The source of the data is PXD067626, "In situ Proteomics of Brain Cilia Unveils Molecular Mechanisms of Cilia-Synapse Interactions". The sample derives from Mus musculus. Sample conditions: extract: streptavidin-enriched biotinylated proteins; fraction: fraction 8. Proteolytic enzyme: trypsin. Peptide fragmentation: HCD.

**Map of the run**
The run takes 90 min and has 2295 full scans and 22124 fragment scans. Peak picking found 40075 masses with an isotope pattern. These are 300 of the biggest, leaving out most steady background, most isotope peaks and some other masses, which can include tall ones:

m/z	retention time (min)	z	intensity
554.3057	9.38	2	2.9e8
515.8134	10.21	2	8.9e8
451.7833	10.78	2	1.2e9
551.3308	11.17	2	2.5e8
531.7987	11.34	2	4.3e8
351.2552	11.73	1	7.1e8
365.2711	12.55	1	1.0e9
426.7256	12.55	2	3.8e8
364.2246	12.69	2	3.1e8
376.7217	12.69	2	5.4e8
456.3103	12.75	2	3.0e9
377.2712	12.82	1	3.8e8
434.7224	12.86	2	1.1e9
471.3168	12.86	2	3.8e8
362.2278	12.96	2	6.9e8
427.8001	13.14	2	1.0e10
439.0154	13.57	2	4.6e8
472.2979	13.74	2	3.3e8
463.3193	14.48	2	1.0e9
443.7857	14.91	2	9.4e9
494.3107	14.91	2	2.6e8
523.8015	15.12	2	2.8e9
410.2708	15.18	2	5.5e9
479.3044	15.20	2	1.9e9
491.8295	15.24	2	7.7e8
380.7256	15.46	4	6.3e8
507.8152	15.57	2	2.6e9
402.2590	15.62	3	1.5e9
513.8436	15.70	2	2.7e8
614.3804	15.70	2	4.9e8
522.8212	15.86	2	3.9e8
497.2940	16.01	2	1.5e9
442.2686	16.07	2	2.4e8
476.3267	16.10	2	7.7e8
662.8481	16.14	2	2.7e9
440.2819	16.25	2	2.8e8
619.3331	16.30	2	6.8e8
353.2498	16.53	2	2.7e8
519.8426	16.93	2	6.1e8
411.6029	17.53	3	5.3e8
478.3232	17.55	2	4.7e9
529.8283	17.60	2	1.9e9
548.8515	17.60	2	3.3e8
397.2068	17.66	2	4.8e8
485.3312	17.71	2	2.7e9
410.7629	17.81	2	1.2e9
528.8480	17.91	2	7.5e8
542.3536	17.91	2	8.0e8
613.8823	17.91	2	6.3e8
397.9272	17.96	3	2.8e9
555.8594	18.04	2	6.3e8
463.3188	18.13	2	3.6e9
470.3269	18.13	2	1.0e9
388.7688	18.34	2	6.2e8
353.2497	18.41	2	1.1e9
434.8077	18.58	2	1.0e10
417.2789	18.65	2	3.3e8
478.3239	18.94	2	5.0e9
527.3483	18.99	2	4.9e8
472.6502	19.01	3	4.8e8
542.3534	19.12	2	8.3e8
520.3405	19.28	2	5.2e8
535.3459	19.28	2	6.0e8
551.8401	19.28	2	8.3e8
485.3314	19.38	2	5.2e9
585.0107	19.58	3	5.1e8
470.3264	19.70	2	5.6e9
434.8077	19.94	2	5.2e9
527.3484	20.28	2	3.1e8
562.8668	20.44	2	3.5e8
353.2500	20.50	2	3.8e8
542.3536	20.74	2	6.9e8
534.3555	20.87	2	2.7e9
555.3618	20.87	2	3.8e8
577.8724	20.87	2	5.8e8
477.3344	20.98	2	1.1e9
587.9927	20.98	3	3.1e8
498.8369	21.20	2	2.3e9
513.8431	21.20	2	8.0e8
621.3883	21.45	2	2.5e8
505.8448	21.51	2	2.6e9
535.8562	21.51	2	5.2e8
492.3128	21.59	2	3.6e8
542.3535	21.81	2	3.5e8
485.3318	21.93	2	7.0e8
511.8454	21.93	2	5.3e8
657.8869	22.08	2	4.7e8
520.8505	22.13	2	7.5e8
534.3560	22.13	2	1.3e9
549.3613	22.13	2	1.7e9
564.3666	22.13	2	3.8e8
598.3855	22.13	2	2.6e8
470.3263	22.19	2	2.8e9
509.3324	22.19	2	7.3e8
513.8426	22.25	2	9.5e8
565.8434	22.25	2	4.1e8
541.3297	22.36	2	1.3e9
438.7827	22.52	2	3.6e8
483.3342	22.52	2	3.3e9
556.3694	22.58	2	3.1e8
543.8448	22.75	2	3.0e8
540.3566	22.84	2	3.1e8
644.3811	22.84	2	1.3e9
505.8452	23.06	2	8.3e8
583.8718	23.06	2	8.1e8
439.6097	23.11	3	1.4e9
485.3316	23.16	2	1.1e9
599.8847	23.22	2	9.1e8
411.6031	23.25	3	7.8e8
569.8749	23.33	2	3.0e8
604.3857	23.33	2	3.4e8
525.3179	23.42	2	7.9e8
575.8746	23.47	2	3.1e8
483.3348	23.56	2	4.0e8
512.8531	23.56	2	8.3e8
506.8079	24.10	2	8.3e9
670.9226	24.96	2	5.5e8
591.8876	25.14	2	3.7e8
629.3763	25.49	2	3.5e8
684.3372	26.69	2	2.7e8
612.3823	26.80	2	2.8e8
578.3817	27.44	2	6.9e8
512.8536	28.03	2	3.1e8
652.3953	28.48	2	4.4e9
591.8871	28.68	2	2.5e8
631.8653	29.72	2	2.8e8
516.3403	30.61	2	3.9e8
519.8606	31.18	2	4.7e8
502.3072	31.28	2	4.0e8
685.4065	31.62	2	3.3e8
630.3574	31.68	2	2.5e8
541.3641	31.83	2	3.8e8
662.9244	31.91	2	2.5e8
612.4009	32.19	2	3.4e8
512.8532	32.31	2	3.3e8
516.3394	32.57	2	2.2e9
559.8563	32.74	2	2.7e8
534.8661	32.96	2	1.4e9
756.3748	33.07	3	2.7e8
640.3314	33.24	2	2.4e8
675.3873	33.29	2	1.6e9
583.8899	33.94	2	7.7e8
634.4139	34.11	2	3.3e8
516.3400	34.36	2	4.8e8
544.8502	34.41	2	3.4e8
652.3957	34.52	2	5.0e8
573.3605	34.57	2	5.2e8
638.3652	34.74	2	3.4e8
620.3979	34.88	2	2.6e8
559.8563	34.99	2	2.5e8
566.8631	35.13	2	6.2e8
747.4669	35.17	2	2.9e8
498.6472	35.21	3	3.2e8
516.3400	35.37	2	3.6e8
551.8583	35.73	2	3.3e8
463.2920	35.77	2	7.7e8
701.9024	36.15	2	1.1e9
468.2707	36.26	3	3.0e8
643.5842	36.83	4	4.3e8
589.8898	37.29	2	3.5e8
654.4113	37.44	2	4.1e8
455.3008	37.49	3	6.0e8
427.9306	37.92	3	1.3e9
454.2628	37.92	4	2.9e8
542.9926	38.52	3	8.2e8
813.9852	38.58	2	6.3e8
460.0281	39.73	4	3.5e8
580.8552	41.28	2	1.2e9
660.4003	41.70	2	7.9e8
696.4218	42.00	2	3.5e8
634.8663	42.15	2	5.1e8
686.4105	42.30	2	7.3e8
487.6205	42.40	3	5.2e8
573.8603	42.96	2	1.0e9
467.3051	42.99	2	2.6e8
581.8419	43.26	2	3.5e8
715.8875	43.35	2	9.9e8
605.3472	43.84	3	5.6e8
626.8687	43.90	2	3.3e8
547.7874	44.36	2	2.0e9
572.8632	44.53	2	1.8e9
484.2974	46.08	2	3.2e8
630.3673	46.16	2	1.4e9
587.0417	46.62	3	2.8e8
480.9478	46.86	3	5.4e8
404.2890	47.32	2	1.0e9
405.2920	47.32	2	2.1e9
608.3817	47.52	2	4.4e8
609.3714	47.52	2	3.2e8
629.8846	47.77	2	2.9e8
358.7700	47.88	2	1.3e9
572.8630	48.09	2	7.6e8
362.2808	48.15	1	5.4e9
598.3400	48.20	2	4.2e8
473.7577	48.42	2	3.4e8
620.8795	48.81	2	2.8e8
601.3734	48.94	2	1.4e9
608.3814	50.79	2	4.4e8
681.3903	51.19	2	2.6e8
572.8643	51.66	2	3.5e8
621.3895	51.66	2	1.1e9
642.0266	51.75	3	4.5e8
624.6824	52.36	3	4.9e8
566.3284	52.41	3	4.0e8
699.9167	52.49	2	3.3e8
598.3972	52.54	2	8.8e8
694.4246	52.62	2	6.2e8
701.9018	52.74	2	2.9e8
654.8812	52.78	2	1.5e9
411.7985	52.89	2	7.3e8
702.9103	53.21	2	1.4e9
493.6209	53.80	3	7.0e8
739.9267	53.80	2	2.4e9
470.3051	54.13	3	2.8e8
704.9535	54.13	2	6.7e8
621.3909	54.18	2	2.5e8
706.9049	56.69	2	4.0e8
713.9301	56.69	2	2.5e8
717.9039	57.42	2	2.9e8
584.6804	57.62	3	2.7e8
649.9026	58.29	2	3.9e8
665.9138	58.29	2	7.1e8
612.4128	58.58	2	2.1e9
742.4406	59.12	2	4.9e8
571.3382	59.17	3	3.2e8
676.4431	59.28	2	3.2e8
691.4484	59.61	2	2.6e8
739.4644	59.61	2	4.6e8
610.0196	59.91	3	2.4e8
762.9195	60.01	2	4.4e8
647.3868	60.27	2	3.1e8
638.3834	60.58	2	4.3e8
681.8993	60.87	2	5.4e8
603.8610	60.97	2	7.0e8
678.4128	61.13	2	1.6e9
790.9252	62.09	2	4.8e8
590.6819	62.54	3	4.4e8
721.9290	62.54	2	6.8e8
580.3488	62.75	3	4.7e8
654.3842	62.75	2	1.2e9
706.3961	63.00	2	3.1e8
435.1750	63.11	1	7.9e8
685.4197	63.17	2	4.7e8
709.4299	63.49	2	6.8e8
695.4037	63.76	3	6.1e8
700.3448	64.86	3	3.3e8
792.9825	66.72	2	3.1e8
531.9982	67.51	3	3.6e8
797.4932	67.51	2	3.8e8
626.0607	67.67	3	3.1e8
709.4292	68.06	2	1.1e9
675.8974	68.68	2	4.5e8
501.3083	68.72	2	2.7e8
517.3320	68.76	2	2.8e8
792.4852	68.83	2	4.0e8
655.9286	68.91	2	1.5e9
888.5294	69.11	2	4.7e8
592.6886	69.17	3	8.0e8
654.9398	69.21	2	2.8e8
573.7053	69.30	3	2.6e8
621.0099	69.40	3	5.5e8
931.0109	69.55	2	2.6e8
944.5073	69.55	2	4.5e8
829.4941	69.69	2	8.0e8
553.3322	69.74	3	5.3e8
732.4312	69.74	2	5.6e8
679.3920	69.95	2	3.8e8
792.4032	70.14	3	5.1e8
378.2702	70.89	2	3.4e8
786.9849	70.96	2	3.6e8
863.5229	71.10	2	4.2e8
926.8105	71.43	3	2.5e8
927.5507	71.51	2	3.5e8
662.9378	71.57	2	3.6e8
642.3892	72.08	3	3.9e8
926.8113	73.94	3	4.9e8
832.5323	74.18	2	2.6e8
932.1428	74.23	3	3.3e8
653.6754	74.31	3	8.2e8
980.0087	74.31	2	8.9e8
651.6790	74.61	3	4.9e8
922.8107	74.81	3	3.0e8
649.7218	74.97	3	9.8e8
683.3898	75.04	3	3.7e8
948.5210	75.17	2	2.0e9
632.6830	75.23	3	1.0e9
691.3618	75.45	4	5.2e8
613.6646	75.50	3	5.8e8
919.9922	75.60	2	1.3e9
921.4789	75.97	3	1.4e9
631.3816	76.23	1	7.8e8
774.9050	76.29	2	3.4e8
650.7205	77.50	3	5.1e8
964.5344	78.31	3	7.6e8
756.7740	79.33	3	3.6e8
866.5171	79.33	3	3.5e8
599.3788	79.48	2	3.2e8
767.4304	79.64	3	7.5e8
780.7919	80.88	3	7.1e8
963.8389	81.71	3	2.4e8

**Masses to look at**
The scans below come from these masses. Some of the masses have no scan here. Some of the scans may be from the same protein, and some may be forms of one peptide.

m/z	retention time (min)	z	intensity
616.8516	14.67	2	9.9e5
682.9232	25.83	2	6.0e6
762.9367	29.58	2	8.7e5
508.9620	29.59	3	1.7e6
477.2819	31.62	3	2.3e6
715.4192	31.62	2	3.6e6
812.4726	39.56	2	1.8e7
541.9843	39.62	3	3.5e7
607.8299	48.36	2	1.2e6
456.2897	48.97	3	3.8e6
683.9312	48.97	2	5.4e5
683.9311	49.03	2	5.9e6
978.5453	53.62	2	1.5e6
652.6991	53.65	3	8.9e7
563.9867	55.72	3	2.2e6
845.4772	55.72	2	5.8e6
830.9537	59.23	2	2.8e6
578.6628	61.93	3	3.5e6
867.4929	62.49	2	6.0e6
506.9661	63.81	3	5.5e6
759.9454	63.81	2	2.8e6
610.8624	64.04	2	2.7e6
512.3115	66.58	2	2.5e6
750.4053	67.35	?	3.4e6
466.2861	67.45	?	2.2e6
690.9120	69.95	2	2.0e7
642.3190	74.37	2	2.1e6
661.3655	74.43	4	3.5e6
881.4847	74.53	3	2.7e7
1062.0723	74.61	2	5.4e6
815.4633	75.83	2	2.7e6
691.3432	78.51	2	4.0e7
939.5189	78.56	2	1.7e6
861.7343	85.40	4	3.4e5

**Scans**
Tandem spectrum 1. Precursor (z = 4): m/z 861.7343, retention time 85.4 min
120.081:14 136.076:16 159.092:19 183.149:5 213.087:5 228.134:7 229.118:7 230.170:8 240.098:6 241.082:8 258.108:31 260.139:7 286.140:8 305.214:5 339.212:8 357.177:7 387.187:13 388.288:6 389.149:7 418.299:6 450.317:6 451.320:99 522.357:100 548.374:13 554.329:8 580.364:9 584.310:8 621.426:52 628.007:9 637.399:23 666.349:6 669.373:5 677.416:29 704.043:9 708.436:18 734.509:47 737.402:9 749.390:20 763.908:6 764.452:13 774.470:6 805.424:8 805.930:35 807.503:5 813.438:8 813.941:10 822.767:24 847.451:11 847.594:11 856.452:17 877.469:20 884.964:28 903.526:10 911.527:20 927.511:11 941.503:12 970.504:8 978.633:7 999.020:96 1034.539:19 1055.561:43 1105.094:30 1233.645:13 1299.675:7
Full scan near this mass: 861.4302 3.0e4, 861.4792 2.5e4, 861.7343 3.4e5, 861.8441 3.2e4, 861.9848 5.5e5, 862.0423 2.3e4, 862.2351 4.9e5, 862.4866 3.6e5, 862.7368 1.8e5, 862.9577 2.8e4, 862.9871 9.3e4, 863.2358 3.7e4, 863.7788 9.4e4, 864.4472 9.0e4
ID: [+304.2071]-LQVEHPVTEC[+57.0215]ITGLDLVQEMILVAK[+304.2071]
Match probability: 99%
Marked peaks: 228.134 [internal QV], 229.118 [internal VE], 240.098 [internal QE-18], 258.108 [internal QE], 286.140 [internal GLD], 305.214 [cleaved tag], 357.177 [internal QVE], 387.187 [internal TGLD], 389.149 [internal QEM], 418.299 [b1], 451.320 [y1], 522.357 [y2], 554.329 [b7^2], 621.426 [y3], 669.373 [b9^2], 734.509 [y4], 749.390 [b10^2], 774.470 [b4], 805.930 [b11^2], 847.451 [b12-18^2], 847.594 [y5], 856.452 [b12^2], 884.964 [b13^2], 911.527 [b5], 941.503 [b14^2], 978.633 [y6], 999.020 [b15^2], 1055.561 [b16^2], 1105.094 [b17^2], 1233.645 [b19^2]

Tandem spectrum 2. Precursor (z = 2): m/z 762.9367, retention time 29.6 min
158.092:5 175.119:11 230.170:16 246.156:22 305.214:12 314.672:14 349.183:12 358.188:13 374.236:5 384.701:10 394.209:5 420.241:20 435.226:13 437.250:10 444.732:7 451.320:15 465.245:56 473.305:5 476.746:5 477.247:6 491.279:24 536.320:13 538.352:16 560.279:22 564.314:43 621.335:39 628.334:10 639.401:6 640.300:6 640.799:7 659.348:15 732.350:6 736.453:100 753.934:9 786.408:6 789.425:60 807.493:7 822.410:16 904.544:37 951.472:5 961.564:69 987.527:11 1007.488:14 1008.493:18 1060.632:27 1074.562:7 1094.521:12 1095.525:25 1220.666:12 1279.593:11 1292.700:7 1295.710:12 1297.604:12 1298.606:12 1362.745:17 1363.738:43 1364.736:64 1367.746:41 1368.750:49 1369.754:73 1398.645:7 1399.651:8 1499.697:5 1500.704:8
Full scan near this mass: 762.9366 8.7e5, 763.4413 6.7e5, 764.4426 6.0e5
ID: [+304.2071]-C[+57.0215]VGPAPTSK[+304.2071]
Match probability: 99%
Marked peaks: 305.214 [cleaved tag], 437.250 [a1], 451.320 [y1], 465.245 [b1], 536.320 [a2], 538.352 [y2], 564.314 [b2], 621.335 [b3], 639.401 [y3], 736.453 [y4], 753.934 [precursor-18^2], 789.425 [b5], 807.493 [y5], 904.544 [y6], 961.564 [y7], 987.527 [b7], 1060.632 [y8], 1074.562 [b8]

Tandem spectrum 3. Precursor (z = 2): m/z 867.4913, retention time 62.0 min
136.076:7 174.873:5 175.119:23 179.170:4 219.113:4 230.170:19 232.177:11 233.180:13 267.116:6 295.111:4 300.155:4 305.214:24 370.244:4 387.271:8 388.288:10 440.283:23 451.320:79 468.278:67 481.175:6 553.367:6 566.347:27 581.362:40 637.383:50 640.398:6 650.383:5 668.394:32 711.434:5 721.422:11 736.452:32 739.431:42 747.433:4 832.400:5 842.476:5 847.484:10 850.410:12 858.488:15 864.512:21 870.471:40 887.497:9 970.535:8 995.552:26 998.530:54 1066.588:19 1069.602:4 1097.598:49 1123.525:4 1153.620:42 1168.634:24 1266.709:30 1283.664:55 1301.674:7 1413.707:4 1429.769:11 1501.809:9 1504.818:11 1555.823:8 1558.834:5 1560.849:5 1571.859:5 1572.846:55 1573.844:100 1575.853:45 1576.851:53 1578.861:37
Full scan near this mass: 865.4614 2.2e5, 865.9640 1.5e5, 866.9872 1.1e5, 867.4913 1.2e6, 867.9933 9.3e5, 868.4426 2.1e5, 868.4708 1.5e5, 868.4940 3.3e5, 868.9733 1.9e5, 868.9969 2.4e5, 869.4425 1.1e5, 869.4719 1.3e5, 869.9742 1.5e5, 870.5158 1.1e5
ID: [+304.2071]-YLSAMQVADK[+304.2071]
Match probability: 99%
Marked peaks: 136.076 [immonium Y], 305.214 [cleaved tag], 440.283 [a1], 451.320 [y1], 468.278 [b1], 553.367 [a2], 566.347 [y2], 581.362 [b2], 637.383 [y3], 640.398 [a3], 650.383 [b3-18], 668.394 [b3], 711.434 [a4], 721.422 [b4-18], 736.452 [y4], 739.431 [b4], 842.476 [a5], 847.484 [y5-17], 858.488 [precursor-18^2], 864.512 [y5], 870.471 [b5], 970.535 [a6], 995.552 [y6], 998.530 [b6], 1066.588 [y7], 1069.602 [a7], 1097.598 [b7], 1153.620 [y8], 1168.634 [b8], 1266.709 [y9], 1283.664 [b9]

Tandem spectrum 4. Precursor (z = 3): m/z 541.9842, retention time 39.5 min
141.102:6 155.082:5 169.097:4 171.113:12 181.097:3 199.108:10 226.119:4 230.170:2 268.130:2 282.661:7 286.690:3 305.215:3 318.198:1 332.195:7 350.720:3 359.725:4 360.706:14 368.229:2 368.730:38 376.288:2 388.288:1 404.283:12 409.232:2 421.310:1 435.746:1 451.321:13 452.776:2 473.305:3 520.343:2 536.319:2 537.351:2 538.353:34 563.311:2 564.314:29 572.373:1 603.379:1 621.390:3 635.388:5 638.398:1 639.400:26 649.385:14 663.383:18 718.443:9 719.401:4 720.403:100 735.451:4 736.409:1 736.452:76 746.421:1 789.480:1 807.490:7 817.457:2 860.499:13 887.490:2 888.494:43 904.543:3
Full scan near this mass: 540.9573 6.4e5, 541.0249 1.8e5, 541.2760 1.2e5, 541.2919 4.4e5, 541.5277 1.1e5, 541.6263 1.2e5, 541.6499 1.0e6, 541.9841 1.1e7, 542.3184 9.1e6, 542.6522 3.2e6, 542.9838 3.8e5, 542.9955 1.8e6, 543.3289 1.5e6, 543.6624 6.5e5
Compared with scan 2, the neutral mass is about 99.07 Da heavier. Recurring here: that scan's y1, y2, y3, y4, y5 and y6. Moved by the same mass: scan 2's b1 to 564.314 (b2 here), b2 to 663.383 (b3 here), b3 to 720.403 (b4 here), b5 to 888.494 (b6 here).
ID: [+304.2071]-VC[+57.0215]VGPAPTSK[+304.2071]
Match probability: 99%
Marked peaks: 141.102 [internal PA-28], 155.082 [internal GP], 169.097 [internal PA], 171.113 [internal PT-28], 181.097 [internal PT-18], 199.108 [internal PT], 226.119 [internal GPA], 305.215 [cleaved tag], 359.725 [y4-18^2], 368.730 [y4^2], 376.288 [a1], 404.283 [b1], 451.321 [y1], 452.776 [y6^2], 520.343 [y2-18], 538.353 [y2], 564.314 [b2], 621.390 [y3-18], 635.388 [a3], 639.400 [y3], 663.383 [b3], 718.443 [y4-18], 720.403 [b4], 736.452 [y4], 789.480 [y5-18], 807.490 [y5], 817.457 [b5], 860.499 [a6], 888.494 [b6], 904.543 [y6]

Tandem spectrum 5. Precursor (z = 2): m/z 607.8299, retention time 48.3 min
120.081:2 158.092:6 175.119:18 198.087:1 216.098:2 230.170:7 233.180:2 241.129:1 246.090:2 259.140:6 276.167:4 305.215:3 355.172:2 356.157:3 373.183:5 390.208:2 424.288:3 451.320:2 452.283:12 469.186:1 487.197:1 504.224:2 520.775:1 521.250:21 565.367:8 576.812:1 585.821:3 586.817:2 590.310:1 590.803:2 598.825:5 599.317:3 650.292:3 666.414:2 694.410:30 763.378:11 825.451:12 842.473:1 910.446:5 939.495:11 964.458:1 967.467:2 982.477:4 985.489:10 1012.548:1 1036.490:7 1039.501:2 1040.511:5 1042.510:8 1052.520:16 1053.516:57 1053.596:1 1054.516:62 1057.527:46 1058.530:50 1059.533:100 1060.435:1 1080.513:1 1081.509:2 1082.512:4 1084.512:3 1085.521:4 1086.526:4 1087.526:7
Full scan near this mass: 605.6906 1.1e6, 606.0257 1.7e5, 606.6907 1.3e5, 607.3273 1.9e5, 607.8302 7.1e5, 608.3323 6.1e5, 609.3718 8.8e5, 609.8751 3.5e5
ID: [+304.2071]-FLEMNTR
Match probability: 99%
Marked peaks: 120.081 [immonium F], 158.092 [y1-17], 175.119 [y1], 259.140 [y2-17], 276.167 [y2], 305.215 [cleaved tag], 373.183 [y3-17], 390.208 [y3], 424.288 [a1], 452.283 [b1], 504.224 [y4-17], 521.250 [y4], 565.367 [b2], 598.825 [precursor-18^2], 599.317 [precursor-17^2], 650.292 [y5], 666.414 [a3], 694.410 [b3], 763.378 [y6], 825.451 [b4], 939.495 [b5]

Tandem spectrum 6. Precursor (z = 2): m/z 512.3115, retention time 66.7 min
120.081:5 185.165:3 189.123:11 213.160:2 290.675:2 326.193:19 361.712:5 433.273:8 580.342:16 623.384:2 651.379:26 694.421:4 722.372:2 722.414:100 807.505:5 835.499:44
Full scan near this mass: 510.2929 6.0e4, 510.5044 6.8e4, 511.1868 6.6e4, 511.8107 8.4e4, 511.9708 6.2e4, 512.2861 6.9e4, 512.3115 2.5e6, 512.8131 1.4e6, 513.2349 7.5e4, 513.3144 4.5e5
ID: [+304.2071]-QFAALVA
Match probability: 98%
Marked peaks: 120.081 [immonium F], 185.165 [internal LV-28], 189.123 [y2], 213.160 [internal LV], 433.273 [b1], 580.342 [b2], 623.384 [a3], 651.379 [b3], 694.421 [a4], 722.414 [b4], 807.505 [a5], 835.499 [b5]

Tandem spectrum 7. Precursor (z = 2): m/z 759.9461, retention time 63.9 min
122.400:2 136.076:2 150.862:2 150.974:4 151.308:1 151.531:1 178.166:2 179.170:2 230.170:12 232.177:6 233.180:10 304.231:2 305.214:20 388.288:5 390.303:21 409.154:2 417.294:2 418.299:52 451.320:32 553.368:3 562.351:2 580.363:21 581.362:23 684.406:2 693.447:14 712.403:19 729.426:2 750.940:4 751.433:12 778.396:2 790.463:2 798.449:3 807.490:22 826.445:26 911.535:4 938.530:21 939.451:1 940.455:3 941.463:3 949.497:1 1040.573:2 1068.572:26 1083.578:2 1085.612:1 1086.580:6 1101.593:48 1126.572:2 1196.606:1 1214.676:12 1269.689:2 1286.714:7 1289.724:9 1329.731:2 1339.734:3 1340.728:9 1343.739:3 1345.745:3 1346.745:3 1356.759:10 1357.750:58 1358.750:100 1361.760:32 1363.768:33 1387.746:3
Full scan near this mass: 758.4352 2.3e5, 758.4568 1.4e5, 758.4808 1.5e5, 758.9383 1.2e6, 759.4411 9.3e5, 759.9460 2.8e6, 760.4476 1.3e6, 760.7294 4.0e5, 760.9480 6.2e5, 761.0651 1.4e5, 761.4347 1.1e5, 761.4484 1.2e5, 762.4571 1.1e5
ID: [+304.2071]-IYMNLEK[+304.2071]
Match probability: 99%
Marked peaks: 136.076 [immonium Y], 305.214 [cleaved tag], 390.303 [a1], 409.154 [internal YMN], 418.299 [b1], 451.320 [y1], 553.368 [a2], 562.351 [y2-18], 580.363 [y2], 581.362 [b2], 684.406 [a3], 693.447 [y3], 712.403 [b3], 750.940 [precursor-18^2], 751.433 [precursor-17^2], 790.463 [y4-17], 798.449 [a4], 807.490 [y4], 826.445 [b4], 938.530 [y5], 1040.573 [a6], 1068.572 [b6], 1083.578 [y6-18], 1101.593 [y6]

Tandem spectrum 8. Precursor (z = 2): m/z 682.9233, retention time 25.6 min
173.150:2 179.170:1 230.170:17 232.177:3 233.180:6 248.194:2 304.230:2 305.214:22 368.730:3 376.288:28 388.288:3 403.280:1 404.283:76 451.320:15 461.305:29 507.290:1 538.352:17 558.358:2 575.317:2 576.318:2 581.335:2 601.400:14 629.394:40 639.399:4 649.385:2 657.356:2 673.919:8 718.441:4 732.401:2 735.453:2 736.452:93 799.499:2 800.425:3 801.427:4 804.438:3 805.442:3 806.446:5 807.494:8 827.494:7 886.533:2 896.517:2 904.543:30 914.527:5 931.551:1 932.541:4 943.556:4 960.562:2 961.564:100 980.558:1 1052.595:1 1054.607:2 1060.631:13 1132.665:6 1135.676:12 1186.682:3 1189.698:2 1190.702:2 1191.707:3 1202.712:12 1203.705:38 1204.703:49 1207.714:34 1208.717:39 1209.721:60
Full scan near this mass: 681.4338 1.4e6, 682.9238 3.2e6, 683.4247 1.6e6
Against scan 2, this peptide measures about 160.03 Da lighter. Recurring here: that scan's y1, y2, y3, y4, y5, y6 and y7. Moved by the same mass: that scan's b2 to 404.283 (b1 here), b3 to 461.305 (b2 here), b5 to 629.394 (b4 here), b7 to 827.494 (b6 here), b8 to 914.527 (b7 here).
ID: [+304.2071]-VGPAPTSK[+304.2071]
Match probability: 99%
Marked peaks: 305.214 [cleaved tag], 368.730 [y4^2], 376.288 [a1], 404.283 [b1], 451.320 [y1], 461.305 [b2], 538.352 [y2], 558.358 [b3], 601.400 [a4], 629.394 [b4], 639.399 [y3], 673.919 [precursor-18^2], 718.441 [y4-18], 736.452 [y4], 799.499 [a6], 807.494 [y5], 827.494 [b6], 886.533 [y6-18], 896.517 [b7-18], 904.543 [y6], 914.527 [b7], 943.556 [y7-18], 961.564 [y7]

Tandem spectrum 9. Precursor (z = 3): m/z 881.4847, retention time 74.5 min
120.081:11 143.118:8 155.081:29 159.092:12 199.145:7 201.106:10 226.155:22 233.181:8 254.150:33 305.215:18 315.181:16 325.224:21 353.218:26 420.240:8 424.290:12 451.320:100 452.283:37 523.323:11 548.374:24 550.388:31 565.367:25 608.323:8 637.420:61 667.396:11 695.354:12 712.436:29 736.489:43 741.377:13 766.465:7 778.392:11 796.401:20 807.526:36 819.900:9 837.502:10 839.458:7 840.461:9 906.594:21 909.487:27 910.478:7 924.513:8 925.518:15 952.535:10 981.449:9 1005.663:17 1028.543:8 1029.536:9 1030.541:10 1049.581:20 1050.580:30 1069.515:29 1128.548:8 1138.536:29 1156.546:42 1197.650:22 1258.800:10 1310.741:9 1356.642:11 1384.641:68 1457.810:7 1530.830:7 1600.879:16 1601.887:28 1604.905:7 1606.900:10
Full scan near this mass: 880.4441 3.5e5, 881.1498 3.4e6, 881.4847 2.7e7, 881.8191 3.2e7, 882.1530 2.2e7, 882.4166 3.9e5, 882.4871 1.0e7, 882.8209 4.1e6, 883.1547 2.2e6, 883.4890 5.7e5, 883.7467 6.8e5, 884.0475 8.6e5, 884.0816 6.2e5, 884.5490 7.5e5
ID: [+304.2071]-DTSSTLC[+57.0215]SPMPGVVVAVSVK[+304.2071]
Match probability: 99%
Marked peaks: 155.081 [internal PG], 199.145 [internal VV], 254.150 [internal PGV], 305.215 [cleaved tag], 353.218 [internal PGVV], 420.240 [b1], 451.320 [y1], 452.283 [internal PGVVV], 523.323 [internal PGVVVA], 550.388 [y2], 608.323 [b3], 637.420 [y3], 695.354 [b4], 736.489 [y4], 778.392 [b5-18], 796.401 [b5], 807.526 [y5], 906.594 [y6], 909.487 [b6], 1005.663 [y7], 1069.515 [b7], 1128.548 [a8], 1138.536 [b8-18], 1156.546 [b8], 1258.800 [y10], 1356.642 [a10], 1384.641 [b10]

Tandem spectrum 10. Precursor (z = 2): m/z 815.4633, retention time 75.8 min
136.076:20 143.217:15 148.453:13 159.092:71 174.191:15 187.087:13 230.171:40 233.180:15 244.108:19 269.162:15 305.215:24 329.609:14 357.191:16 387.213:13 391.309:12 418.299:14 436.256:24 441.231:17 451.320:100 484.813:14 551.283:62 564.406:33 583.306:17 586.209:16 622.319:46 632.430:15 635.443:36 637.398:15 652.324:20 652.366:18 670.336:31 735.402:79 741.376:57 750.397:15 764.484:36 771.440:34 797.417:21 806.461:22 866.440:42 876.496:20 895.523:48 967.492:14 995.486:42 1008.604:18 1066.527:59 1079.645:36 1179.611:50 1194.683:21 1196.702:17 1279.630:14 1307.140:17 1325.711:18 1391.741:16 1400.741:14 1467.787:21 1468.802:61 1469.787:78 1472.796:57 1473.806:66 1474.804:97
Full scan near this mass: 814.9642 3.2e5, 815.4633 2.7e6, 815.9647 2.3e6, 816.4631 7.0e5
ID: [+304.2071]-MDAIMEAIK[+304.2071]
Match probability: 99%
Marked peaks: 305.215 [cleaved tag], 436.256 [b1], 451.320 [y1], 551.283 [b2], 564.406 [y2], 622.319 [b3], 635.443 [y3], 735.402 [b4], 764.484 [y4], 806.461 [precursor-18^2], 866.440 [b5], 895.523 [y5], 967.492 [a6], 995.486 [b6], 1008.604 [y6], 1066.527 [b7], 1079.645 [y7], 1179.611 [b8], 1194.683 [y8]

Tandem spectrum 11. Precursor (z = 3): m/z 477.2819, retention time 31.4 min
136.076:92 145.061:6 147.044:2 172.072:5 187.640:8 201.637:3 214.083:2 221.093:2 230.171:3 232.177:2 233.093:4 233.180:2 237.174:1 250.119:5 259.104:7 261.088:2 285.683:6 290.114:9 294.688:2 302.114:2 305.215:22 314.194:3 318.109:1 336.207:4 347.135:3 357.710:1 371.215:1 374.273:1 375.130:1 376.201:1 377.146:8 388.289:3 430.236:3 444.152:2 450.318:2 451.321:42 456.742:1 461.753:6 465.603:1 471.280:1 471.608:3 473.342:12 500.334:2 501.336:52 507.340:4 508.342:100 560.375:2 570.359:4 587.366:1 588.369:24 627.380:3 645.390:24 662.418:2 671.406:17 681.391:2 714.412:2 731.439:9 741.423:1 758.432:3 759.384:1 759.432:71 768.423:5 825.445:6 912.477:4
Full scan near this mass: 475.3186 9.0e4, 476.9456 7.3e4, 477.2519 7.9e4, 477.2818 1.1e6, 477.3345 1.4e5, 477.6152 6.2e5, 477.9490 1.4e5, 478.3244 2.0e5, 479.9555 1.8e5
ID: [+304.2071]-PVSGNYGK[+304.2071]
Match probability: 99%
Marked peaks: 136.076 [immonium Y], 145.061 [internal SG], 172.072 [internal GN], 221.093 [internal YG], 259.104 [internal SGN], 305.215 [cleaved tag], 336.207 [y3^2], 374.273 [a1], 451.321 [y1], 456.742 [y6-17^2], 471.280 [precursor-18^3], 471.608 [precursor-17^3], 473.342 [a2], 501.336 [b2], 508.342 [y2], 560.375 [a3], 570.359 [b3-18], 588.369 [b3], 627.380 [b4-18], 645.390 [b4], 671.406 [y3], 731.439 [a5], 741.423 [b5-18], 759.432 [b5], 768.423 [y4-17], 825.445 [y5-17], 912.477 [y6-17]

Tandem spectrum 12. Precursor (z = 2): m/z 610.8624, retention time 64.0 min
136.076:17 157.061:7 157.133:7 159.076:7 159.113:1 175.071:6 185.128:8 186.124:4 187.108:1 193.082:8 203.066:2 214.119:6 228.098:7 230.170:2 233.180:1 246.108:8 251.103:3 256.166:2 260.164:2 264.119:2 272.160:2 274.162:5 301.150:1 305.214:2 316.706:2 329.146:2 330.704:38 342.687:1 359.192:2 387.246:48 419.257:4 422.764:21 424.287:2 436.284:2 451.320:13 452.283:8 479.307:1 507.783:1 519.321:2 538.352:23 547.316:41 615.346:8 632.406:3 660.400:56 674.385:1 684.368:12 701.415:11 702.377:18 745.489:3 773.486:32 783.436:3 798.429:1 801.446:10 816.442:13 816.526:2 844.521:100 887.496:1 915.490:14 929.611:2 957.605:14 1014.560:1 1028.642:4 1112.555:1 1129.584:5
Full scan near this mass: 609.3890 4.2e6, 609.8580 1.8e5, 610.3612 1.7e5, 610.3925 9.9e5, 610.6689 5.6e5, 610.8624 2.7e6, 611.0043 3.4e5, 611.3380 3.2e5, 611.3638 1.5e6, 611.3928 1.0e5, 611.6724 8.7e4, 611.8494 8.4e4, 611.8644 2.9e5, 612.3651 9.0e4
ID: [+304.2071]-NQLLAIASS
Match probability: 99%
Marked peaks: 157.133 [internal LA-28], 159.076 [internal AS], 175.071 [y2-18], 185.128 [internal LA], 193.082 [y2], 246.108 [y3-18], 256.166 [internal AIA], 264.119 [y3], 272.160 [internal IAS], 305.214 [cleaved tag], 359.192 [y4-18], 419.257 [b1], 519.321 [a2], 547.316 [b2], 632.406 [a3], 660.400 [b3], 745.489 [a4], 773.486 [b4], 816.526 [a5], 844.521 [b5], 929.611 [a6], 957.605 [b6], 1028.642 [b7]

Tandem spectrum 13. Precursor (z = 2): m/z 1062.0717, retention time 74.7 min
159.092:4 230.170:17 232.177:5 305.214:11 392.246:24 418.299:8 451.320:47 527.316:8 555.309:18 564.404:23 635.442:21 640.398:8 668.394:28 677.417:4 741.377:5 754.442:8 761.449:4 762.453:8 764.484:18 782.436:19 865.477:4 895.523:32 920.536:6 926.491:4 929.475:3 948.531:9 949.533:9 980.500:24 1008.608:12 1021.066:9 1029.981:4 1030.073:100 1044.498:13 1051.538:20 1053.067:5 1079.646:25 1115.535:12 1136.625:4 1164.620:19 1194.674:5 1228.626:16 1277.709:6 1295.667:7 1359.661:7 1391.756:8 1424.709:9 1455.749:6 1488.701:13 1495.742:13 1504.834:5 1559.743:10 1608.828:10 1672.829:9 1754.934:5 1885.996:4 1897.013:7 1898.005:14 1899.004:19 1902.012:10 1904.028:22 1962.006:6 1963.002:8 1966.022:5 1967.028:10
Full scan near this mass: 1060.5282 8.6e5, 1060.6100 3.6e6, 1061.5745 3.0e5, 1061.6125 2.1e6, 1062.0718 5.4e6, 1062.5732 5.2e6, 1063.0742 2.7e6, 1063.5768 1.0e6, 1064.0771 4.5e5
Against scan 10, the neutral mass is about 493.22 Da heavier. Shared peaks include that scan's y1, y2, y3, y4, y5, y6, y7 and y8. Moved by the same mass: scan 10's b1 to 929.475 (b5 here), b2 to 1044.498 (b6 here), b3 to 1115.535 (b7 here), b4 to 1228.626 (b8 here), b5 to 1359.661 (b9 here).
ID: [+304.2071]-SYLNM[+15.9949]DAIMEAIK[+304.2071]
Match probability: 99%
Marked peaks: 305.214 [cleaved tag], 392.246 [b1], 451.320 [y1], 527.316 [a2], 555.309 [b2], 564.404 [y2], 635.442 [y3], 640.398 [a3], 668.394 [b3], 754.442 [a4], 764.484 [y4], 782.436 [b4], 865.477 [b5-64], 895.523 [y5], 929.475 [b5], 980.500 [b6-64], 1008.608 [y6], 1030.073 [precursor-64^2], 1044.498 [b6], 1051.538 [b7-64], 1053.067 [precursor-18^2], 1079.646 [y7], 1115.535 [b7], 1164.620 [b8-64], 1194.674 [y8], 1228.626 [b8], 1277.709 [y9-64], 1295.667 [b9-64], 1359.661 [b9], 1391.756 [y10-64], 1424.709 [b10-64], 1455.749 [y10], 1488.701 [b10], 1495.742 [b11-64], 1504.834 [y11-64], 1559.743 [b11], 1608.828 [b12-64], 1672.829 [b12]

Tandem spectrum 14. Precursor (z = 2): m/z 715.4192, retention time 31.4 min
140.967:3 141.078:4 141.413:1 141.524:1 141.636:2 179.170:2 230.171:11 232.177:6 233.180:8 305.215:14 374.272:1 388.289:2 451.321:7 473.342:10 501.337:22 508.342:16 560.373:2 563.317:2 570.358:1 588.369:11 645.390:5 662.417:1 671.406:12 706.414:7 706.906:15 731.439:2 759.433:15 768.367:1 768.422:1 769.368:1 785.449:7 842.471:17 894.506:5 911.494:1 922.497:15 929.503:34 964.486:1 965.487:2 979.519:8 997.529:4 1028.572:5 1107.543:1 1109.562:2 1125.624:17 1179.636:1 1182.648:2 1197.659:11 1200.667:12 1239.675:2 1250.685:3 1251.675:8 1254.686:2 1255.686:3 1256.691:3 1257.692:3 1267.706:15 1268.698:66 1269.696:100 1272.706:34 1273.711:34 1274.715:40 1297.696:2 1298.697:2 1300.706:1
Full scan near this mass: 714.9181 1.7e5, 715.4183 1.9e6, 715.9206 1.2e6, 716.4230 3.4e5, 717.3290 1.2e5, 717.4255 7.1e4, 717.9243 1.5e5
The same neutral mass as scan 11, in a different charge state and at about the same time. The peaks in common include scan 11's b2, b3, b4, b5, y1, y2 and y3.
ID: [+304.2071]-PVSGNYGK[+304.2071]
Match probability: 99%
Marked peaks: 305.215 [cleaved tag], 374.272 [a1], 451.321 [y1], 473.342 [a2], 501.337 [b2], 508.342 [y2], 560.373 [a3], 570.358 [b3-18], 588.369 [b3], 645.390 [b4], 671.406 [y3], 706.414 [precursor-18^2], 706.906 [precursor-17^2], 731.439 [a5], 759.433 [b5], 768.422 [y4-17], 785.449 [y4], 842.471 [y5], 894.506 [a6], 911.494 [y6-18], 922.497 [b6], 929.503 [y6], 979.519 [b7], 1028.572 [y7]

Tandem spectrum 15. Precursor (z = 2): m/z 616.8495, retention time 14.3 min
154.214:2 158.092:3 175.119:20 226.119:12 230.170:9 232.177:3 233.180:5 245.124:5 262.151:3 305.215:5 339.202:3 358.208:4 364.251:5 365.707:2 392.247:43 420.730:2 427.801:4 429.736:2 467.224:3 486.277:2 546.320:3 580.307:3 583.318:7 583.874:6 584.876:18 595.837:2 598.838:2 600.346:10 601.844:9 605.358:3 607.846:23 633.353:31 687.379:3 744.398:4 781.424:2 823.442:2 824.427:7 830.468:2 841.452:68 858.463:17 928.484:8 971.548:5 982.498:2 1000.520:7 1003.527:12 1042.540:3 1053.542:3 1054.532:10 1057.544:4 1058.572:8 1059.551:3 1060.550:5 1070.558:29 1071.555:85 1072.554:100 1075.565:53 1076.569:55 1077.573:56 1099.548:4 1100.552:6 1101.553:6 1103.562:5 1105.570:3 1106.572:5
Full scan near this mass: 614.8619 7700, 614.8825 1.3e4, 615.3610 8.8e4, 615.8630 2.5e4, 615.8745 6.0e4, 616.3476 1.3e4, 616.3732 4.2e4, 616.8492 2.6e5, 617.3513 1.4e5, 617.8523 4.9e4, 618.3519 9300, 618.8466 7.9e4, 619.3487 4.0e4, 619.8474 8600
ID: [+304.2071]-SPGSPQLSR
Match probability: 99%
Marked peaks: 158.092 [y1-17], 175.119 [y1], 245.124 [y2-17], 262.151 [y2], 305.215 [cleaved tag], 339.202 [internal PQL], 358.208 [y3-17], 364.251 [a1], 392.247 [b1], 467.224 [internal PGSPQ], 546.320 [b3], 580.307 [internal PGSPQL], 583.318 [y5-17], 600.346 [y5], 605.358 [a4], 607.846 [precursor-18^2], 633.353 [b4], 687.379 [y6], 744.398 [y7], 823.442 [y8-18], 824.427 [y8-17], 830.468 [a6], 841.452 [y8], 858.463 [b6], 971.548 [b7], 1058.572 [b8]

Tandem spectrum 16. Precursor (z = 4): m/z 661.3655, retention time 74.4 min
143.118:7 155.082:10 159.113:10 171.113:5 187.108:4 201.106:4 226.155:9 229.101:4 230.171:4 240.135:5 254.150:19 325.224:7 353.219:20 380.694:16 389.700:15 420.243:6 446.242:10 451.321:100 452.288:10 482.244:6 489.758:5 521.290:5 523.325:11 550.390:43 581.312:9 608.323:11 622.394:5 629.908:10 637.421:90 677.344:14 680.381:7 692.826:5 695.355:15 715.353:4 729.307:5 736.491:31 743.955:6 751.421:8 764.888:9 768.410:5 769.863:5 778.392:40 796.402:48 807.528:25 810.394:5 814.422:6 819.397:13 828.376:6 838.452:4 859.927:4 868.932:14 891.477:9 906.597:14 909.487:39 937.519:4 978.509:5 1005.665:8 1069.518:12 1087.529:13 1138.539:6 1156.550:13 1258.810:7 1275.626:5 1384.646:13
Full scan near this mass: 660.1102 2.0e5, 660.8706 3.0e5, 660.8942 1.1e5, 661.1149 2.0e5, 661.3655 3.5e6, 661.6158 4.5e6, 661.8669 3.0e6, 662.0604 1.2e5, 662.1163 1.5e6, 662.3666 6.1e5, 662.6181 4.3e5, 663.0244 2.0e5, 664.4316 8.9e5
Same neutral mass as scan 9, in a different charge state and at about the same time. Recurring here: scan 9's y1, y2, y3, y4, y5, y6, y7 and y10.
ID: [+304.2071]-DTSSTLC[+57.0215]SPMPGVVVAVSVK[+304.2071]
Match probability: 99%
Marked peaks: 143.118 [internal VA-28], 155.082 [internal PG], 159.113 [internal VS-28], 171.113 [internal VA], 187.108 [internal VS], 201.106 [internal PM-28], 229.101 [internal PM], 254.150 [internal PGV], 353.219 [internal PGVV], 420.243 [b1], 451.321 [y1], 452.288 [internal PGVVV], 482.244 [internal PMPGV], 521.290 [b2], 523.325 [internal PGVVVA], 550.390 [y2], 581.312 [internal PMPGVV], 608.323 [b3], 629.908 [y10^2], 637.421 [y3], 677.344 [b4-18], 695.355 [b4], 736.491 [y4], 743.955 [y12^2], 768.410 [a5], 778.392 [b5-18], 796.402 [b5], 807.528 [y5], 891.477 [b6-18], 906.597 [y6], 909.487 [b6], 1005.665 [y7], 1069.518 [b7], 1138.539 [b8-18], 1156.550 [b8], 1258.810 [y10], 1384.646 [b10]

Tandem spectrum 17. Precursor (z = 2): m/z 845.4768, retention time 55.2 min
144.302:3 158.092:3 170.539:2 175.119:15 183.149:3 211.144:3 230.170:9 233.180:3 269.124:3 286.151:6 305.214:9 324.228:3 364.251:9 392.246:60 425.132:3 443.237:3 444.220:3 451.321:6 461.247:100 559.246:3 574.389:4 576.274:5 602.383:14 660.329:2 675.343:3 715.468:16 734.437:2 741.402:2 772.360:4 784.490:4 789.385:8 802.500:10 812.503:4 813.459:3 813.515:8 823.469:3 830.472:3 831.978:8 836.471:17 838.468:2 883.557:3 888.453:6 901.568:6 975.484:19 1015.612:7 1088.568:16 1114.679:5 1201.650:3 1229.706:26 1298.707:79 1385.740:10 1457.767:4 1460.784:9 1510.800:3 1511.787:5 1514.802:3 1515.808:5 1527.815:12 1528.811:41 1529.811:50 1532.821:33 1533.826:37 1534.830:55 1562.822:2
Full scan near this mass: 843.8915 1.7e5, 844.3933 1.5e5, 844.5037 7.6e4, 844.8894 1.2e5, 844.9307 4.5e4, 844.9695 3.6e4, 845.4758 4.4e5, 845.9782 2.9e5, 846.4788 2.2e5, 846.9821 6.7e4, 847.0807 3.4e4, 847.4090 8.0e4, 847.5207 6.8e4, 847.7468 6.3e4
ID: [+304.2071]-SPLLSVNVDGTQR
Match probability: 99%
Marked peaks: 158.092 [y1-17], 175.119 [y1], 183.149 [internal PL-28], 211.144 [internal PL], 286.151 [y2-17], 305.214 [cleaved tag], 324.228 [internal PLL], 364.251 [a1], 392.246 [b1], 443.237 [y4-18], 444.220 [y4-17], 461.247 [y4], 559.246 [y5-17], 574.389 [a3], 576.274 [y5], 602.383 [b3], 675.343 [y6], 715.468 [b4], 772.360 [y7-17], 784.490 [b5-18], 789.385 [y7], 802.500 [b5], 836.471 [precursor-18^2], 883.557 [b6-18], 888.453 [y8], 901.568 [b6], 975.484 [y9], 1015.612 [b7], 1088.568 [y10], 1114.679 [b8], 1201.650 [y11], 1229.706 [b9], 1298.707 [y12]

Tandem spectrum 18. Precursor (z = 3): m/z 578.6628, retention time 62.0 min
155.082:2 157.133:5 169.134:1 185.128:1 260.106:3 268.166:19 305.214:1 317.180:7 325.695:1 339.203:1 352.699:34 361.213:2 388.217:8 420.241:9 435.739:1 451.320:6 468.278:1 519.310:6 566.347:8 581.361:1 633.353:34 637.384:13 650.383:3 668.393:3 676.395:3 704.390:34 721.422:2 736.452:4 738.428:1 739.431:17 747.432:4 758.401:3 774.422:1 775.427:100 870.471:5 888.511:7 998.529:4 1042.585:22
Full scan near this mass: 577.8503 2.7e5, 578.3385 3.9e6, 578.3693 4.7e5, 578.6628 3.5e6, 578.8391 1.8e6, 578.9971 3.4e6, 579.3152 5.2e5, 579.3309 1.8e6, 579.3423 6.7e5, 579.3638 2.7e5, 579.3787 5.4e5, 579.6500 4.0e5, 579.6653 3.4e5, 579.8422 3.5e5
Same neutral mass as scan 3, at another charge and at about the same time. Shared peaks include that scan's b3, b4, b5, b6, y1, y2, y3 and y4.
ID: [+304.2071]-YLSAMQVADK[+304.2071]
Match probability: 99%
Marked peaks: 305.214 [cleaved tag], 451.320 [y1], 468.278 [b1], 566.347 [y2], 581.361 [b2], 637.384 [y3], 650.383 [b3-18], 668.393 [b3], 721.422 [b4-18], 736.452 [y4], 739.431 [b4], 870.471 [b5], 998.529 [b6]

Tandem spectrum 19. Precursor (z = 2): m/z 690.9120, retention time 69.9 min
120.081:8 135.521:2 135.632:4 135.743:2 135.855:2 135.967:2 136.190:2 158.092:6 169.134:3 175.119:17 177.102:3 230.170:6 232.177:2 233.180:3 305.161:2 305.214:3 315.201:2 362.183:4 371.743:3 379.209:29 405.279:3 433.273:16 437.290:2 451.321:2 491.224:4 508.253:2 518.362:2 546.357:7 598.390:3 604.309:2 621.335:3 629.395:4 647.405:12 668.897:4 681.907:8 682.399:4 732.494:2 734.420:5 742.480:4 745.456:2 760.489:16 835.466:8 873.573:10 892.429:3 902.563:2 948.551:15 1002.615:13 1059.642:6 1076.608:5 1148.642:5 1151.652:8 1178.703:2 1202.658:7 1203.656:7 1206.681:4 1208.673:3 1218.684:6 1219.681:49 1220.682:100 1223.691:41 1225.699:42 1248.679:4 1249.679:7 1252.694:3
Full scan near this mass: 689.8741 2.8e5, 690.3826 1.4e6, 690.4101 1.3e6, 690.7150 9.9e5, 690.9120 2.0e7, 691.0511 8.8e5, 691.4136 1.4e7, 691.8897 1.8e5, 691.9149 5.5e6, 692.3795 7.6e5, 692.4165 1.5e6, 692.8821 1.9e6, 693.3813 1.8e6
ID: [+304.2071]-QLTIIEGFR
Match probability: 99%
Marked peaks: 120.081 [immonium F], 158.092 [y1-17], 175.119 [y1], 305.161 [y2-17], 305.214 [cleaved tag], 362.183 [y3-17], 379.209 [y3], 405.279 [a1], 433.273 [b1], 491.224 [y4-17], 508.253 [y4], 518.362 [a2], 546.357 [b2], 604.309 [y5-17], 621.335 [y5], 629.395 [b3-18], 647.405 [b3], 681.907 [precursor-18^2], 682.399 [precursor-17^2], 732.494 [a4], 734.420 [y6], 742.480 [b4-18], 760.489 [b4], 835.466 [y7], 873.573 [b5], 948.551 [y8], 1002.615 [b6], 1059.642 [b7]

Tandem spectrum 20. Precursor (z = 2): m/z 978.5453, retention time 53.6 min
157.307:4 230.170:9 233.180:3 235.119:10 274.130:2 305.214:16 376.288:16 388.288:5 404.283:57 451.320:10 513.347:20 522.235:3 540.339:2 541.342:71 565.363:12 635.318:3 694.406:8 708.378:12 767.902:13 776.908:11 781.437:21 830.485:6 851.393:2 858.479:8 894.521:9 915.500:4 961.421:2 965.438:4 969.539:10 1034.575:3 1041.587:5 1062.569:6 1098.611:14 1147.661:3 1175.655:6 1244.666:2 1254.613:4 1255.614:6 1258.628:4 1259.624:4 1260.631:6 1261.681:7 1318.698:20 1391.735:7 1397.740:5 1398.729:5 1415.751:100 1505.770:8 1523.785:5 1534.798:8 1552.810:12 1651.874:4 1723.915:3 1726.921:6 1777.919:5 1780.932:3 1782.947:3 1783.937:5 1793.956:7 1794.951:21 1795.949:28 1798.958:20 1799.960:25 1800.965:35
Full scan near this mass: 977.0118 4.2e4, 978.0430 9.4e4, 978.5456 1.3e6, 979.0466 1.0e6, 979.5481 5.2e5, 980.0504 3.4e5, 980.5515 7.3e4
ID: [+304.2071]-VHPGYGFLSENK[+304.2071]
Match probability: 99%
Marked peaks: 235.119 [internal HP], 305.214 [cleaved tag], 376.288 [a1], 404.283 [b1], 451.320 [y1], 513.347 [a2], 522.235 [internal PGYGF], 541.342 [b2], 565.363 [y2], 635.318 [internal PGYGFL], 694.406 [y3], 708.378 [y10^2], 767.902 [y11-18^2], 776.908 [y11^2], 781.437 [y4], 830.485 [a5], 858.479 [b5], 894.521 [y5], 915.500 [b6], 969.539 [precursor-18^2], 1034.575 [a7], 1041.587 [y6], 1062.569 [b7], 1098.611 [y7], 1147.661 [a8], 1175.655 [b8], 1244.666 [b9-18], 1261.681 [y8], 1318.698 [y9], 1391.735 [b10], 1397.740 [y10-18], 1398.729 [y10-17], 1415.751 [y10], 1505.770 [b11], 1534.798 [y11-18], 1552.810 [y11]

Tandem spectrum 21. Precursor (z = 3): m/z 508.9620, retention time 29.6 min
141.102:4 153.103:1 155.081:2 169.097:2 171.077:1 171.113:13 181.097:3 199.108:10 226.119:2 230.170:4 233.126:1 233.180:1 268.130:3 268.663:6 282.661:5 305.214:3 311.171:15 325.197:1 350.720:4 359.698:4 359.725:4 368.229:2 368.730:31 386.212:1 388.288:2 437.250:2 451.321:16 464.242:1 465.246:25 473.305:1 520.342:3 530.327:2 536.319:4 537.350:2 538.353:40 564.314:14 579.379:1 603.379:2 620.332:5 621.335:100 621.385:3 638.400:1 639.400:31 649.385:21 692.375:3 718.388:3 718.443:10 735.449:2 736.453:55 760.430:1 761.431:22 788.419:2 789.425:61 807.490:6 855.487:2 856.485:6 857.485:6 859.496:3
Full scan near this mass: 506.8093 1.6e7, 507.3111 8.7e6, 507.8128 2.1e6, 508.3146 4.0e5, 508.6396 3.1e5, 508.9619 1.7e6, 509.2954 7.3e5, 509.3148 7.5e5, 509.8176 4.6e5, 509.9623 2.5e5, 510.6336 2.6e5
The same neutral mass as scan 2, at another charge and at about the same time. Recurring here: scan 2's b2, b3, b5, y1, y2, y3, y4 and y5.
ID: [+304.2071]-C[+57.0215]VGPAPTSK[+304.2071]
Match probability: 99%
Marked peaks: 141.102 [internal PA-28], 155.081 [internal GP], 169.097 [internal PA], 171.113 [internal PT-28], 181.097 [internal PT-18], 199.108 [internal PT], 226.119 [internal GPA], 305.214 [cleaved tag], 359.725 [y4-18^2], 368.730 [y4^2], 437.250 [a1], 451.321 [y1], 465.246 [b1], 520.342 [y2-18], 536.319 [a2], 538.353 [y2], 564.314 [b2], 621.335 [b3], 621.385 [y3-18], 639.400 [y3], 718.388 [b4], 718.443 [y4-18], 736.453 [y4], 761.431 [a5], 789.425 [b5], 807.490 [y5]

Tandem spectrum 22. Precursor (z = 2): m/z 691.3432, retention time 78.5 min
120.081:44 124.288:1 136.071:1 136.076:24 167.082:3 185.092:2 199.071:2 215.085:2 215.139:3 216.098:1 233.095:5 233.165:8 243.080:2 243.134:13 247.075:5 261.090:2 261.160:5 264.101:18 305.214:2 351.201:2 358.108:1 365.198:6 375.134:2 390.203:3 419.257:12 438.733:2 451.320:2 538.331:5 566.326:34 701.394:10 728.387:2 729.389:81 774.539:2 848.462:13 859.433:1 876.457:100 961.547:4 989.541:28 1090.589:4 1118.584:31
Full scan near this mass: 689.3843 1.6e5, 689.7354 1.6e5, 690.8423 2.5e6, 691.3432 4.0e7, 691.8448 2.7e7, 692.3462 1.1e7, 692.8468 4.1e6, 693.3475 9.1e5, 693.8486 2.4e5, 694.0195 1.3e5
ID: [+304.2071]-NFYFLEMN
Match probability: 99%
Marked peaks: 120.081 [immonium F], 136.076 [immonium Y], 215.139 [internal LE-28], 233.095 [internal EM-28], 233.165 [internal FL-28], 243.080 [internal EM-18], 243.134 [internal LE], 247.075 [y2-17], 261.090 [internal EM], 261.160 [internal FL], 264.101 [y2], 305.214 [cleaved tag], 375.134 [y3-18], 390.203 [internal FLE], 419.257 [b1], 538.331 [a2], 566.326 [b2], 701.394 [a3], 729.389 [b3], 848.462 [a4], 859.433 [b4-17], 876.457 [b4], 961.547 [a5], 989.541 [b5], 1090.589 [a6], 1118.584 [b6]

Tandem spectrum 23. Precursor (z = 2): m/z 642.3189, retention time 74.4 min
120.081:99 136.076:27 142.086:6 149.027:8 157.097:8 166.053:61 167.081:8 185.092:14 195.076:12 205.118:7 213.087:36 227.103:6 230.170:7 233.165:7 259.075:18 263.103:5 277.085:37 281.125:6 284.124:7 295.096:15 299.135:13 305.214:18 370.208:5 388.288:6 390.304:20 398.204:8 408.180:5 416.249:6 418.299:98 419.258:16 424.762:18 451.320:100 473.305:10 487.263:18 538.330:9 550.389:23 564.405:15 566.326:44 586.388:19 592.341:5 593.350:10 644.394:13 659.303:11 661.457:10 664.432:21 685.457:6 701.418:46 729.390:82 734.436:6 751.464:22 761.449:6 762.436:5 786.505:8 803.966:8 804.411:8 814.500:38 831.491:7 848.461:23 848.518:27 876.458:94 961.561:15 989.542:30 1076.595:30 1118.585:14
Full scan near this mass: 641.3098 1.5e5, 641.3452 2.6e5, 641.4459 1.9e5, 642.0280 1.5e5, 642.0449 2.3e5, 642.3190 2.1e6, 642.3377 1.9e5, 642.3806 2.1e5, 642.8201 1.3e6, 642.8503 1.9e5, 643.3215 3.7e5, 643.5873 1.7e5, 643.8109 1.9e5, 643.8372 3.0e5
Relative to scan 22, this peptide measures about 98.05 Da lighter. The peaks in common include that scan's b1, b2, b3, b4, b5 and b6. Shifted by that mass: that scan's y2 to 166.053 (y1 here).
ID: [+304.2071]-NFYFLEM[+15.9949]
Match probability: 99%
Marked peaks: 120.081 [immonium F], 136.076 [immonium Y], 166.053 [y1], 277.085 [y2-18], 295.096 [y2], 305.214 [cleaved tag], 408.180 [y3], 419.258 [b1], 538.330 [a2], 566.326 [b2], 729.390 [b3], 848.461 [a4], 876.458 [b4], 989.542 [b5], 1118.585 [b6]

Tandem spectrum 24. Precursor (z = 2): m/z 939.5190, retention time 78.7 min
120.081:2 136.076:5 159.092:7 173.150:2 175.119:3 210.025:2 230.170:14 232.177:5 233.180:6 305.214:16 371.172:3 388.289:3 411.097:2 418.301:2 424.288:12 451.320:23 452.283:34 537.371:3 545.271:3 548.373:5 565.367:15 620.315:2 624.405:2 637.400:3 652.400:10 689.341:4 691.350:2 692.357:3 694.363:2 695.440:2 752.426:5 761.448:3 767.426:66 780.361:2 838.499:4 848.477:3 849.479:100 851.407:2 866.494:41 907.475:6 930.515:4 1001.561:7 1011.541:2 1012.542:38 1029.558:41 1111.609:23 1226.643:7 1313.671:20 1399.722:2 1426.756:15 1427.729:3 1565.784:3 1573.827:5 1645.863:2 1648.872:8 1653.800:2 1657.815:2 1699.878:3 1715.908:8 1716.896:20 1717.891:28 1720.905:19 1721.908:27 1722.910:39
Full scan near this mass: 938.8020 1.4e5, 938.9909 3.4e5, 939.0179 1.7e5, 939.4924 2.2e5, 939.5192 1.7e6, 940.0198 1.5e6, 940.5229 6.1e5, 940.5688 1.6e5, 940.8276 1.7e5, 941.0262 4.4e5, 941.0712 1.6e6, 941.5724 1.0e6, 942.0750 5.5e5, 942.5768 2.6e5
ID: [+304.2071]-FLSDVYPD[-18.0106]GFK[+304.2071]
Match probability: 85%
Marked peaks: 120.081 [immonium F], 136.076 [immonium Y], 305.214 [cleaved tag], 424.288 [a1], 451.320 [y1], 452.283 [b1], 537.371 [a2], 565.367 [b2], 624.405 [a3], 637.400 [y3-18], 652.400 [b3], 752.426 [y4], 767.426 [b4], 838.499 [a5], 848.477 [b5-18], 849.479 [y5], 866.494 [b5], 930.515 [precursor-18^2], 1001.561 [a6], 1011.541 [b6-18], 1012.542 [y6], 1029.558 [b6], 1111.609 [y7], 1226.643 [y8], 1313.671 [y9], 1399.722 [a10], 1426.756 [y10], 1427.729 [b10]

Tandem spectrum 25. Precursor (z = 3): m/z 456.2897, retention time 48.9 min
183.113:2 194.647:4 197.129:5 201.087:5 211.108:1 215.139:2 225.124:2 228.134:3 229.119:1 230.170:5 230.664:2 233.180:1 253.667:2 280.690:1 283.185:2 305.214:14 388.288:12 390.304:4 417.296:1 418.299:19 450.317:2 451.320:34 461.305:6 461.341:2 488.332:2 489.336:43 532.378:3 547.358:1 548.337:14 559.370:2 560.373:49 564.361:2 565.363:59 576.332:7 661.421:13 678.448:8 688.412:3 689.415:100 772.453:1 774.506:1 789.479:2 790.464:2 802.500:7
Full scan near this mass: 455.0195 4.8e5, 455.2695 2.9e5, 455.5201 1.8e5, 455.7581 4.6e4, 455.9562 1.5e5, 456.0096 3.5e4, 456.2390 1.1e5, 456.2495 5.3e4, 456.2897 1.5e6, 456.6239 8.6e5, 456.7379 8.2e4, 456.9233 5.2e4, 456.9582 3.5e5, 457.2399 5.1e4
ID: [+304.2071]-LAAELNK[+304.2071]
Match probability: 99%
Marked peaks: 201.087 [internal AE], 228.134 [internal LN], 283.185 [y2^2], 305.214 [cleaved tag], 390.304 [a1], 418.299 [b1], 451.320 [y1], 461.341 [a2], 489.336 [b2], 532.378 [a3], 548.337 [y2-17], 560.373 [b3], 565.363 [y2], 661.421 [y3-17], 678.448 [y3], 689.415 [b4], 774.506 [a5], 789.479 [y4-18], 790.464 [y4-17], 802.500 [b5]

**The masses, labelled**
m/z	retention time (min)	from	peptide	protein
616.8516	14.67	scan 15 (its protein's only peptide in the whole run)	[+304.2071]-SPGSPQLSR	Syn3 (rests on one peptide)
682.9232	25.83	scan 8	[+304.2071]-VGPAPTSK[+304.2071]	Pcca
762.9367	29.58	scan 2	[+304.2071]-C[+57.0215]VGPAPTSK[+304.2071]	Pcca
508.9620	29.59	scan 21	[+304.2071]-C[+57.0215]VGPAPTSK[+304.2071]	Pcca
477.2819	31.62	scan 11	[+304.2071]-PVSGNYGK[+304.2071]	Eif3c
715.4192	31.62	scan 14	[+304.2071]-PVSGNYGK[+304.2071]	Eif3c
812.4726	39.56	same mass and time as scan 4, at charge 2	[+304.2071]-VC[+57.0215]VGPAPTSK[+304.2071]	Pcca
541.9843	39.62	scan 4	[+304.2071]-VC[+57.0215]VGPAPTSK[+304.2071]	Pcca
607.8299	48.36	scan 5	[+304.2071]-FLEMNTR	Pcca
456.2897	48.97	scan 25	[+304.2071]-LAAELNK[+304.2071]	Pcca (or a close relative)
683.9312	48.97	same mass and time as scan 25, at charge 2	[+304.2071]-LAAELNK[+304.2071]	Pcca (or a close relative)
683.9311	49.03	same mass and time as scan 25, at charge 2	[+304.2071]-LAAELNK[+304.2071]	Pcca (or a close relative)
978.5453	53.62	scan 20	[+304.2071]-VHPGYGFLSENK[+304.2071]	Pcca
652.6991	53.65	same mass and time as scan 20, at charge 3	[+304.2071]-VHPGYGFLSENK[+304.2071]	Pcca
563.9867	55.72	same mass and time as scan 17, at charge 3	[+304.2071]-SPLLSVNVDGTQR	Pcca
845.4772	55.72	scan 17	[+304.2071]-SPLLSVNVDGTQR	Pcca
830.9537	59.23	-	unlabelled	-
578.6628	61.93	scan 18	[+304.2071]-YLSAMQVADK[+304.2071]	Ctnnbl1
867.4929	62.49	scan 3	[+304.2071]-YLSAMQVADK[+304.2071]	Ctnnbl1
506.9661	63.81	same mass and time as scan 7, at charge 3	[+304.2071]-IYMNLEK[+304.2071]	Psmd1
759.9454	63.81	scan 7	[+304.2071]-IYMNLEK[+304.2071]	Psmd1
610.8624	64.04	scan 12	[+304.2071]-NQLLAIASS	Pcca
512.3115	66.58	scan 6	[+304.2071]-QFAALVA	Psmd1
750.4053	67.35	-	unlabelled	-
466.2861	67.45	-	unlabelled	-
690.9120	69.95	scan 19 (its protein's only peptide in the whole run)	[+304.2071]-QLTIIEGFR	Nudt2 (rests on one peptide)
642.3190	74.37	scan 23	[+304.2071]-NFYFLEM[+15.9949]	Pcca
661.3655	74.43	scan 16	[+304.2071]-DTSSTLC[+57.0215]SPMPGVVVAVSVK[+304.2071]	Pcca
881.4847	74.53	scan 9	[+304.2071]-DTSSTLC[+57.0215]SPMPGVVVAVSVK[+304.2071]	Pcca
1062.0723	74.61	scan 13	[+304.2071]-SYLNM[+15.9949]DAIMEAIK[+304.2071]	Pcca
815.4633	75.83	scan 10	[+304.2071]-MDAIMEAIK[+304.2071]	Pcca
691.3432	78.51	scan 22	[+304.2071]-NFYFLEMN	Pcca
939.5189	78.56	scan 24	[+304.2071]-FLSDVYPD[-18.0106]GFK[+304.2071]	Pcca
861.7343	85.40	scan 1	[+304.2071]-LQVEHPVTEC[+57.0215]ITGLDLVQEMILVAK[+304.2071]	Pcca

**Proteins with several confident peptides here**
- Scans 1, 2, 4, 5, 8, 9, 10, 12, 13, 16, 17, 20, 21, 22, 23, 24 and 25: 15 peptides of Propionyl-CoA carboxylase alpha chain, mitochondrial (Pcca, Q91ZA3). These scans cover residues 106-128, 135-146, 340-374, 499-509, 519-527, 596-608, 638-644 and 653-672 of its 724 residues. 1 of the peptides could also come from a close relative.
- Scans 6 and 7: 2 peptides of 26S proteasome non-ATPase regulatory subunit 1 (Psmd1, Q3TXS7). These scans cover residues 58-64 and 204-210 of its 953 residues.